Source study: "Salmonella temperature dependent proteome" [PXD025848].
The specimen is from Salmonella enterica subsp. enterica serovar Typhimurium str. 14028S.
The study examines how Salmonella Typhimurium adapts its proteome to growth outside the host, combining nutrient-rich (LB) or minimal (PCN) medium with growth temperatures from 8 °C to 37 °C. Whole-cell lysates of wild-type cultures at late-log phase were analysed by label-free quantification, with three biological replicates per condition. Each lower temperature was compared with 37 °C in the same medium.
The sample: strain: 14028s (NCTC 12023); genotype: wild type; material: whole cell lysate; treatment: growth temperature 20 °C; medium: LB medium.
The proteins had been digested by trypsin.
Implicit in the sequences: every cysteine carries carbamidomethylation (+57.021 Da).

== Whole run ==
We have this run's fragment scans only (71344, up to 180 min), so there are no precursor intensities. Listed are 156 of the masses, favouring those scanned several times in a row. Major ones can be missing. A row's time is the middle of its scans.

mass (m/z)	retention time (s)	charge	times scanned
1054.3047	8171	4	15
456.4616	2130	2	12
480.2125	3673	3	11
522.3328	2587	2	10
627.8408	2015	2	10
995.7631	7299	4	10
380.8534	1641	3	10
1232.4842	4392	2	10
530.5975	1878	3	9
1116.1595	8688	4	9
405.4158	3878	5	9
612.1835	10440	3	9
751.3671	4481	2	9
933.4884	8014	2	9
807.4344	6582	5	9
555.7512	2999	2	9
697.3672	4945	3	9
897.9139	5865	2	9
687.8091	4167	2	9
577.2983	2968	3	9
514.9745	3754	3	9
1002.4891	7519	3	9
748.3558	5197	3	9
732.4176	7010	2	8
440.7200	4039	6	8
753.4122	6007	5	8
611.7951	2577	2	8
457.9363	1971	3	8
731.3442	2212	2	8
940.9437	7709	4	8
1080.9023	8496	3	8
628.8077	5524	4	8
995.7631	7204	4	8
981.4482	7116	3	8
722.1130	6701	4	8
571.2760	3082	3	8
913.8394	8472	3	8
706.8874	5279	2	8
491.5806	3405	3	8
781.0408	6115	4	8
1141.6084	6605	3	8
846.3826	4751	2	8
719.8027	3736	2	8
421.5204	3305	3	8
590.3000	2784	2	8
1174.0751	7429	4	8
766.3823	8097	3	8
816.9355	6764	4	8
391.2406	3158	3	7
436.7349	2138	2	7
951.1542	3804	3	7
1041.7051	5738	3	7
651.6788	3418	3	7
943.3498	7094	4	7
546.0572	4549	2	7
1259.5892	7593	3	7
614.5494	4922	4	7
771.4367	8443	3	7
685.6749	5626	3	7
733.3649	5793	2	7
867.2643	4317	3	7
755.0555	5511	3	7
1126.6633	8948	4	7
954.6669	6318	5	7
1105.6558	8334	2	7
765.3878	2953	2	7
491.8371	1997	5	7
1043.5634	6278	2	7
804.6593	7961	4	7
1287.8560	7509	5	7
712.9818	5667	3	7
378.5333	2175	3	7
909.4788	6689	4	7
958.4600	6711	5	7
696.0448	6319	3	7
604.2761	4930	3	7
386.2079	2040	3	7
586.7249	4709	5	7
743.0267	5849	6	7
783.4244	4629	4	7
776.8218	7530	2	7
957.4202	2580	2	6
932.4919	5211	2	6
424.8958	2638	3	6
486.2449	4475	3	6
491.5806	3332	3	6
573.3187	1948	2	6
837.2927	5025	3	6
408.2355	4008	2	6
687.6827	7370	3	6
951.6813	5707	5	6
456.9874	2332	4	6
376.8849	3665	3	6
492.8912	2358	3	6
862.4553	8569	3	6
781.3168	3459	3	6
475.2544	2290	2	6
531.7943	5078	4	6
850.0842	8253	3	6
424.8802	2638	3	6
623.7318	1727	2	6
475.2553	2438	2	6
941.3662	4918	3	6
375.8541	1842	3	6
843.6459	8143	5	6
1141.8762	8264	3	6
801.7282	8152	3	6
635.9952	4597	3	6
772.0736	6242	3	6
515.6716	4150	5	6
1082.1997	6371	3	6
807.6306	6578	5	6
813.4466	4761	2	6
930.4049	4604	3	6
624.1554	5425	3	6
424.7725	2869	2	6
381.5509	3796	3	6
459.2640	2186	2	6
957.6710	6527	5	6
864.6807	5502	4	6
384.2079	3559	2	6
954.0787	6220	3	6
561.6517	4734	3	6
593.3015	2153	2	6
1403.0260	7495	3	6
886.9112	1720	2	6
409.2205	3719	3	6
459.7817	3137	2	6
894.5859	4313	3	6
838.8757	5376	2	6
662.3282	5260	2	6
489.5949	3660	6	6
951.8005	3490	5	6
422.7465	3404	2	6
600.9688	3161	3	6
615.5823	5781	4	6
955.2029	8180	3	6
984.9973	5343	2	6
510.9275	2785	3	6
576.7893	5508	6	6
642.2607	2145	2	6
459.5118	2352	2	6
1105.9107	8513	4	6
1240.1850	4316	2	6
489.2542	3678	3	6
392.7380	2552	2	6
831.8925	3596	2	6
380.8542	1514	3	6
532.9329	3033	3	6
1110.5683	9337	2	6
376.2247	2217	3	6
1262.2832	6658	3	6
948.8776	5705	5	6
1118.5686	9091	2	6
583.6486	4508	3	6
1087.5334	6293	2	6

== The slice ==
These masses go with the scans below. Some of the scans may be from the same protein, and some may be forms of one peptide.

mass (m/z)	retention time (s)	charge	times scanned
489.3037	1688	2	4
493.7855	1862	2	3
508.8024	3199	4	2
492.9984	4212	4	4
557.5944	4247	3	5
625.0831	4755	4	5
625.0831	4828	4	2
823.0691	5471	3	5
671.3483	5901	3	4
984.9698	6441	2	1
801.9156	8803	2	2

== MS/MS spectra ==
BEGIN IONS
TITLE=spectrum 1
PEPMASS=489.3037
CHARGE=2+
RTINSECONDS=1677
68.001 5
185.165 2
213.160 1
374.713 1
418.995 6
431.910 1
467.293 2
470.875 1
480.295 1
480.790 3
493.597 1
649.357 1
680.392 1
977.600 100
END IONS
Peak assignments:
213.160	b2 +LV
649.357	y5-NH3
374.713	y6-NH3^2
185.165	a2
480.295	precursor-H2O^2
480.790	precursor-NH3^2
977.600	precursor
Candidate peptides:
1) LVVHRTPR (0.40)
Source protein: Large ribosomal subunit protein uL18 (rplR, Q7CPL6), if the peptide is right

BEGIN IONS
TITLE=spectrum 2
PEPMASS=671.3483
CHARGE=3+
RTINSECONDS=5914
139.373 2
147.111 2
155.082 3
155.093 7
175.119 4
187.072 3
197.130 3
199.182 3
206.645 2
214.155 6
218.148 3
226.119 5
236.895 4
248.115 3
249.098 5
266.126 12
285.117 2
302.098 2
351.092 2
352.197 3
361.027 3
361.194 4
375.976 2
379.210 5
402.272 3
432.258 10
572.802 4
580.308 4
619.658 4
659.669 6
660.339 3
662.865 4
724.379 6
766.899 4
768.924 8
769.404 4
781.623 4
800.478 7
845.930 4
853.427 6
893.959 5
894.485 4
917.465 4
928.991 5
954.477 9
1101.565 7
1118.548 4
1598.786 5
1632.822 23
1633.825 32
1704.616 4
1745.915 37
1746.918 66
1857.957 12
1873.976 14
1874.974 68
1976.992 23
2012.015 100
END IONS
Peak assignments:
175.119	y1 +R
432.258	y4 +GIS
352.197	y6^2 +RN(+0.98)
580.308	y10^2
766.899	y13^2 +MLE
1633.825	y14 +T
1746.918	y15 +I
1874.974	y16 +Q
266.126	b2 +HQ
379.210	b3 +I
724.379	b6 +TML
853.427	b7 +E
1857.957	y16-NH3
928.991	y16-H2O^2
248.115	b2-H2O
249.098	b2-NH3
361.194	b3-H2O
Candidate peptides:
1) HQITMLEEVLDRN(+0.98)GISR (0.98)
Source protein: Cytoplasmic protein (yciE, A0A0F6B222)

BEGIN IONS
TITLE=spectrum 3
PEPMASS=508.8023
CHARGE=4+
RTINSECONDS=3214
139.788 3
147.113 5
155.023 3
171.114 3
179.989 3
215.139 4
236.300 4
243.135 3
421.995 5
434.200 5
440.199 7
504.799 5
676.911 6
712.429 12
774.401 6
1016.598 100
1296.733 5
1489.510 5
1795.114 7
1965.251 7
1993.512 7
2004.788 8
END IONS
Peak assignments:
147.113	y1 +K
1016.598	b9
171.114	internal-VA
Candidate peptides:
1) FVAEKLSIKPGQDVLFLK (0.60)
Source protein: Regulatory protein (STM14_4564, A0A0F6B8U3), if the peptide is right

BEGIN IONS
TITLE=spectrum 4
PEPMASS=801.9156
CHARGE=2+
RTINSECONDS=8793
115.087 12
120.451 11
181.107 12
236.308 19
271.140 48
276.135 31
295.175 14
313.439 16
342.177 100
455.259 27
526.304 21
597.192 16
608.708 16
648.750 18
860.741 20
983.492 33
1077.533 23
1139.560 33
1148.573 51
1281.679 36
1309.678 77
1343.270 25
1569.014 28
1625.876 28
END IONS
Peak assignments:
1077.533	y10
1148.573	y11 +A
271.140	b2 +(+43.01)-VQ
342.177	b3 +A
455.259	b4 +L
526.304	b5 +A
1139.560	b11
1309.678	b13 +GL
276.135	y2-H2O
115.087	a1
Candidate peptides:
1) (+43.01)-VQALADAAREAGLQF (0.40)
Source protein: Large ribosomal subunit protein uL18 (rplR, Q7CPL6), if the peptide is right

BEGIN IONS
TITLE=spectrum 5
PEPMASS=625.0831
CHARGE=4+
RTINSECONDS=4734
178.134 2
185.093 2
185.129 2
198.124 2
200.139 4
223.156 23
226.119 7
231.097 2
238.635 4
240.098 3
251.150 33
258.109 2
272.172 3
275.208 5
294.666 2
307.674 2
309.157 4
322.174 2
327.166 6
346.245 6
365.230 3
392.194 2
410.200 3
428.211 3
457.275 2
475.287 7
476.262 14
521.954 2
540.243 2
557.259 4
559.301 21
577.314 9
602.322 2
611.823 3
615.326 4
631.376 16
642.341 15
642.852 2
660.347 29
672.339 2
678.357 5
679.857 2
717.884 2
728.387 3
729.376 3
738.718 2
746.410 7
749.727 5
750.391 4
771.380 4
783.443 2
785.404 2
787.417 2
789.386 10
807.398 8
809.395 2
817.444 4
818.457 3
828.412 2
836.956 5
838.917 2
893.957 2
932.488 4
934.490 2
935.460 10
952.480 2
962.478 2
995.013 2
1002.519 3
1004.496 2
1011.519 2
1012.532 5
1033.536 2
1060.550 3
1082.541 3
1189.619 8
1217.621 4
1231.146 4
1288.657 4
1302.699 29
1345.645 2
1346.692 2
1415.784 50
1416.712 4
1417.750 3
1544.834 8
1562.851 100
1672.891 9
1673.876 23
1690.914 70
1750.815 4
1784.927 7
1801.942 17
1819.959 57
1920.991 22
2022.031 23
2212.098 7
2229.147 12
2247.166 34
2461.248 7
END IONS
Peak assignments:
275.208	y2 +KK
346.245	y3 +A
475.287	y4 +E
631.376	y6 +GV
746.410	y7 +D
817.444	y8 +A
1189.619	y11 +RSE
1302.699	y12 +L
1415.784	y13 +L
1562.851	y14 +F
1690.914	y15 +Q
1819.959	y16 +E
1920.991	y17 +T
2022.031	y18 +T
1011.519	y18^2
2247.166	y20 +PQ
749.727	y20^3
787.417	y21^3 +I
251.150	b2 +HI
476.262	b4 +PQ
238.635	b4^2
577.314	b5 +T
678.357	b6 +T
807.398	b7 +E
935.460	b8 +Q
1082.541	b9 +F
962.478	b17^2
457.275	y4-H2O
307.674	y6-NH3^2
728.387	y7-H2O
729.376	y7-NH3
642.852	y12-H2O^2
1544.834	y14-H2O
1672.891	y15-H2O
1673.876	y15-NH3
836.956	y15-H2O^2
1801.942	y16-H2O
952.480	y17-NH3^2
1002.519	y18-H2O^2
2229.147	y20-H2O
559.301	b5-H2O
660.347	b6-H2O
789.386	b7-H2O
223.156	a2
198.124	internal-PQ-CO
200.139	internal-AK
226.119	internal-PQ
231.097	internal-TE
240.098	internal-EQ-H2O
258.109	internal-EQ
309.157	internal-PQT-H2O
327.166	internal-PQT
428.211	internal-PQTT
557.259	internal-PQTTE
Candidate peptides:
1) HIPQTTEQFLLRSEADGVEAKK (0.99)
Source protein: Cytoplasmic protein (yciE, A0A0F6B222)

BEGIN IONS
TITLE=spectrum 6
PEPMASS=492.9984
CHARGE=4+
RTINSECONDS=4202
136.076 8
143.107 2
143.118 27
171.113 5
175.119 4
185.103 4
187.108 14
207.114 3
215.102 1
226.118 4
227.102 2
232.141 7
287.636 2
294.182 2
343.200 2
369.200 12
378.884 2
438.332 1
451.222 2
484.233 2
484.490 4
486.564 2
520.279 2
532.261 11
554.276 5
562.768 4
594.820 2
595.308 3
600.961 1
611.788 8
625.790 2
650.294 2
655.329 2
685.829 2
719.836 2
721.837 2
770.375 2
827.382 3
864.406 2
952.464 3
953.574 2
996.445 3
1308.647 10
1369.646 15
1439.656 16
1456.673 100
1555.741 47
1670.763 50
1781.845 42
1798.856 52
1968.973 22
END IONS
Peak assignments:
175.119	y1 +R
232.141	y2 +G
369.200	y3 +H
185.103	y3^2
532.261	y4 +Y
864.406	y7 +GFQ
554.276	y9^2 +RS
611.788	y10^2 +D
1369.646	y11 +F
1456.673	y12 +S
1555.741	y13 +V
1670.763	y14 +D
1798.856	y15 +K
171.113	b2 +GI
655.329	b12^2
1439.656	y12-NH3
719.836	y12-H2O^2
827.382	y14-NH3^2
1781.845	y15-NH3
143.118	a2
1968.973	precursor
187.108	internal-VS
215.102	internal-DV
343.200	internal-KDV
136.076	Imm-Y
Candidate peptides:
1) GIKDVSFDRSGFQYHGR (0.99)
Source protein: Large ribosomal subunit protein uL18 (rplR, Q7CPL6)

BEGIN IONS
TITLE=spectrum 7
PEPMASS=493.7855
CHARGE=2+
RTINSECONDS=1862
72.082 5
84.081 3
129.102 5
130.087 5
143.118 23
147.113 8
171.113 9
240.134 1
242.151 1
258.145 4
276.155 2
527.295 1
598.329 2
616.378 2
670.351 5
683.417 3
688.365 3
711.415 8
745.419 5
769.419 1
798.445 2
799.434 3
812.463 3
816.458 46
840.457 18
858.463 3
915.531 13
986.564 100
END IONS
Peak assignments:
147.113	y1 +K
276.155	y2 +E
616.378	y5 +RAL
745.419	y6 +E
816.458	y7 +A
915.531	y8 +V
171.113	b2 +AV
242.151	b3 +A
527.295	b5 +ER
598.329	b6 +A
711.415	b7 +L
840.457	b8 +E
129.102	y1-H2O
130.087	y1-NH3
258.145	y2-H2O
798.445	y7-H2O
799.434	y7-NH3
143.118	a2
683.417	a7
812.463	a8
986.564	precursor
72.082	Imm-V
84.081	Imm-K-NH3
Candidate peptides:
1) AVAERALEK (0.99)
Source protein: Large ribosomal subunit protein uL18 (rplR, Q7CPL6)

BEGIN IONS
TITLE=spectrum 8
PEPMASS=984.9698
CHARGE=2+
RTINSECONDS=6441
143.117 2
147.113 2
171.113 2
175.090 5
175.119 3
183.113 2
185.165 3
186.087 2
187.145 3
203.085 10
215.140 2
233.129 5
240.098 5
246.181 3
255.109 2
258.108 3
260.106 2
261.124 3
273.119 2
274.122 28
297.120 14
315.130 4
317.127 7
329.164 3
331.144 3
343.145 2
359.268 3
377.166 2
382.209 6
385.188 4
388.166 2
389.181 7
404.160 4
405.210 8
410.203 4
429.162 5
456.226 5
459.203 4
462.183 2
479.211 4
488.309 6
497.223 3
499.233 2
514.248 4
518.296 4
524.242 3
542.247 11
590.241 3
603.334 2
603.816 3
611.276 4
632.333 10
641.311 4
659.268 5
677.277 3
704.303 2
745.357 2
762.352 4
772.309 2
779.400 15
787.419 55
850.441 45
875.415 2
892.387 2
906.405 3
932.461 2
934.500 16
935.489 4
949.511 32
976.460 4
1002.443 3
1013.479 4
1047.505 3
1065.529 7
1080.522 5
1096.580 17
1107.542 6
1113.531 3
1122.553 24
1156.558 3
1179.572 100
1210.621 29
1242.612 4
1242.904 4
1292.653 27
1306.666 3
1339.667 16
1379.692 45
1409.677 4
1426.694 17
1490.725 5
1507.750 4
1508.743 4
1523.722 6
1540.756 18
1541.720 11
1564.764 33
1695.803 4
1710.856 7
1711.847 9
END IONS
Peak assignments:
147.113	y1 +K
246.181	y2 +V
359.268	y3 +I
488.309	y4 +E
603.334	y5 +D
787.419	y7 +PS
1065.529	y9 +MF
1122.553	y10 +G
1179.572	y11 +G
1292.653	y12 +I
1379.692	y13 +S
1507.750	y14 +Q
1564.764	y15 +G
1695.803	y16 +M
203.085	b2 +MA
274.122	b3 +A
462.183	b5 +MG
590.241	b6 +Q
677.277	b7 +S
1047.505	y9-H2O
1490.725	y14-NH3
875.415	y17-NH3^2
659.268	b7-H2O
175.090	a2
976.460	precursor-NH3^2
143.117	internal-IG-CO
171.113	internal-IG
186.087	internal-GQ
255.109	internal-GQS-H2O
260.106	internal-AMG
273.119	internal-GQS
317.127	internal-MGQ
331.144	internal-AAMG
388.166	internal-AMGQ
404.160	internal-MGQS
429.162	internal-PSDE
542.247	internal-PSDEI
641.311	internal-PSDEIV
1508.743	y14 iso1
Candidate peptides:
1) MAAMGQSIGGMFPSDEIVK (0.99)
Source protein: Cytoplasmic protein (yciE, A0A0F6B222)
Likely also present: EQGLNSENFVAFNLTER, 2+, precursor 984.48. Ions: y1 175.119, b2 258.108, b3 315.130, y3 405.210, y4 518.296, y5 632.333, y6 779.400, y7 850.441, y8 949.511, y9 1096.580, y10 1210.621, y11 1339.667, y12 1426.694

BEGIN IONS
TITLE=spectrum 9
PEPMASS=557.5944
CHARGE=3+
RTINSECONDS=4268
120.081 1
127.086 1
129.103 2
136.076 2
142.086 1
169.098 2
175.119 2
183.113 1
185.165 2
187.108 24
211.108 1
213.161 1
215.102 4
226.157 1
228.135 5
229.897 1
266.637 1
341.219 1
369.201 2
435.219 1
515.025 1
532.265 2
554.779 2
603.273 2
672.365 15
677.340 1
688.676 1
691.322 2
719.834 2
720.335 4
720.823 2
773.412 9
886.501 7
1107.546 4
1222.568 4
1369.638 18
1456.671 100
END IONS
Compared with scan 6, this peptide measures about 298.20 Da lighter. Recurring here: that scan's y1, y3, y4, y11 and y12.
Peak assignments:
175.119	y1 +R
369.201	y3 +HG
532.265	y4 +Y
266.637	y4^2
1107.546	y9
1222.568	y10 +D
1369.638	y11 +F
1456.671	y12 +S
215.102	b2 +DV
720.335	b6
603.273	y10-NH3^2
719.834	y12-H2O^2
187.108	a2
120.081	Imm-F
136.076	Imm-Y
Candidate peptides:
1) DVSFDRSGFQYHGR (0.99)
Source protein: Large ribosomal subunit protein uL18 (rplR, Q7CPL6)

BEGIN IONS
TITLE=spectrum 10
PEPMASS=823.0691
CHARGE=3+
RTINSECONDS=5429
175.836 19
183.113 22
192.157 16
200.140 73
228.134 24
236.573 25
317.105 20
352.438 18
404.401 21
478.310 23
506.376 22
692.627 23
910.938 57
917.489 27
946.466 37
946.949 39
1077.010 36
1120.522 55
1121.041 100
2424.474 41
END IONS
Peak assignments:
917.489	y9
910.938	y17^2
946.466	y18^2 +A
1077.010	y20^2 +NF
1120.522	y21^2 +S
228.134	b2 +NL
200.140	a2
Candidate peptides:
1) NLSNFASQGSECRVDSDVVALAK (0.60)
Source protein: Glyoxalase (yhbL, A0A0F6B7B4), if the peptide is right

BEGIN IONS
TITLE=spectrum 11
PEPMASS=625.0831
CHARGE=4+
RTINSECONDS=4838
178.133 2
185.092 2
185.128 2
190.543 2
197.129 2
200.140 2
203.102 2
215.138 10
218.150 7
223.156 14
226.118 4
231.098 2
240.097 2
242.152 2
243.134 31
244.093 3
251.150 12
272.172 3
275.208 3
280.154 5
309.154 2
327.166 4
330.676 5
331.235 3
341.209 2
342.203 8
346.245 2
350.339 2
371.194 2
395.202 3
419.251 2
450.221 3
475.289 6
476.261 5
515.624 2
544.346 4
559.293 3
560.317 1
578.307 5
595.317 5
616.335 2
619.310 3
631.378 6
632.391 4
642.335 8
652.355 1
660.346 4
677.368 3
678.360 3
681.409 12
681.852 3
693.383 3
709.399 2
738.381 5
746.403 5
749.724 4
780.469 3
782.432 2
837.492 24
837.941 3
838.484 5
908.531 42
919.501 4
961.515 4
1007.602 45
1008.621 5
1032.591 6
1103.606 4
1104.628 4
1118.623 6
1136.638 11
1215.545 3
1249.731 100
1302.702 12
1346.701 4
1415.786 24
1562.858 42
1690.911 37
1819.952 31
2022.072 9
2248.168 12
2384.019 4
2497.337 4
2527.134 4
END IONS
The same precursor as scan 5, but 2 min later. The peaks in common include that scan's y7, y12, y13, y14, y15, y16, y18 and y20^3.
Peak assignments:
275.208	y2 +KK
346.245	y3 +A
475.289	y4 +E
631.378	y6 +GV
746.403	y7 +D
595.317	y11^2
1302.702	y12 +L
1415.786	y13 +L
1562.858	y14 +F
1690.911	y15 +Q
1819.952	y16 +E
2022.072	y18 +TT
749.724	y20^3 +PQ
251.150	b2 +HI
476.261	b4 +PQ
678.360	b6 +TT
559.293	b5-H2O
280.154	b5-H2O^2
660.346	b6-H2O
330.676	b6-H2O^2
395.202	b7-H2O^2
223.156	a2
244.093	internal-ADG
309.154	internal-PQT-H2O
327.166	internal-PQT
Candidate peptides:
1) HIPQTTEQFLLRSEADGVEAKK (0.99)
Source protein: Cytoplasmic protein (yciE, A0A0F6B222)

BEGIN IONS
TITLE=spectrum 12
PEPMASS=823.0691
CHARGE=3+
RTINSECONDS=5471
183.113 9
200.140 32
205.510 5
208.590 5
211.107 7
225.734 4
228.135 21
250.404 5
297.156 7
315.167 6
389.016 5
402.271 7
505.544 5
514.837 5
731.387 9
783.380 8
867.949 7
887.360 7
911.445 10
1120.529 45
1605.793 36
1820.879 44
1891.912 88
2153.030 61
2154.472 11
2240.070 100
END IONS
Peak assignments:
402.271	y4
1605.793	y15
1820.879	y17 +SQ
1891.912	y18 +A
2153.030	y20 +NF
2240.070	y21 +S
1120.529	y21^2
228.135	b2 +NL
315.167	b3 +S
211.107	b2-NH3
297.156	b3-H2O
200.140	a2
Candidate peptides:
1) NLSNFASQGSECRVDSDVVALAK (0.90)
Source protein: Glyoxalase (yhbL, A0A0F6B7B4)

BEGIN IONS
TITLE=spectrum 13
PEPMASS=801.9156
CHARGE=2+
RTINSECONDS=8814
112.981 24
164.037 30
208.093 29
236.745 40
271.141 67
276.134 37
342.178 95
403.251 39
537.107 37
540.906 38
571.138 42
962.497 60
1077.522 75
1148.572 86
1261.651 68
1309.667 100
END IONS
Peak assignments:
962.497	y9
1077.522	y10 +D
1148.572	y11 +A
1261.651	y12 +L
271.141	b2 +(+43.01)-VQ
342.178	b3 +A
1309.667	b13
276.134	y2-H2O
Candidate peptides:
1) (+43.01)-VQALADAAREAGLQF (0.40)
Source protein: Large ribosomal subunit protein uL18 (rplR, Q7CPL6), if the peptide is right

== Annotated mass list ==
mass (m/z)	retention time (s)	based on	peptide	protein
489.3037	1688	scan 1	LVVHRTPR (only a guess)	rplR, if the peptide is right
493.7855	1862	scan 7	AVAERALEK	rplR
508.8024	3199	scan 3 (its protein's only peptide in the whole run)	FVAEKLSIKPGQDVLFLK (uncertain)	Regulatory protein (A0A0F6B8U3), if the peptide is right (rests on one peptide)
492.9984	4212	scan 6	GIKDVSFDRSGFQYHGR	rplR
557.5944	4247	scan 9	DVSFDRSGFQYHGR	rplR
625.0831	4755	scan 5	HIPQTTEQFLLRSEADGVEAKK	yciE
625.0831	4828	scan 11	HIPQTTEQFLLRSEADGVEAKK	yciE
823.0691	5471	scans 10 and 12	NLSNFASQGSECRVDSDVVALAK	yhbL
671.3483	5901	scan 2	HQITMLEEVLDRN(+0.98)GISR	yciE
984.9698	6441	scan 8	MAAMGQSIGGMFPSDEIVK	yciE
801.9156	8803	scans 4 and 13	(+43.01)-VQALADAAREAGLQF (only a guess)	rplR, if the peptide is right

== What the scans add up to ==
- Scans 2, 5, 8 and 11: 3 peptides of Cytoplasmic protein (yciE, A0A0F6B222). These scans cover residues 51-67, 77-95 and 147-168 of its 168 residues.
- Scans 6, 7 and 9: 3 peptides of Large ribosomal subunit protein uL18 (rplR, Q7CPL6). These scans cover residues 77-102 of its 117 residues. Scans 1, 4 and 13 may belong here too.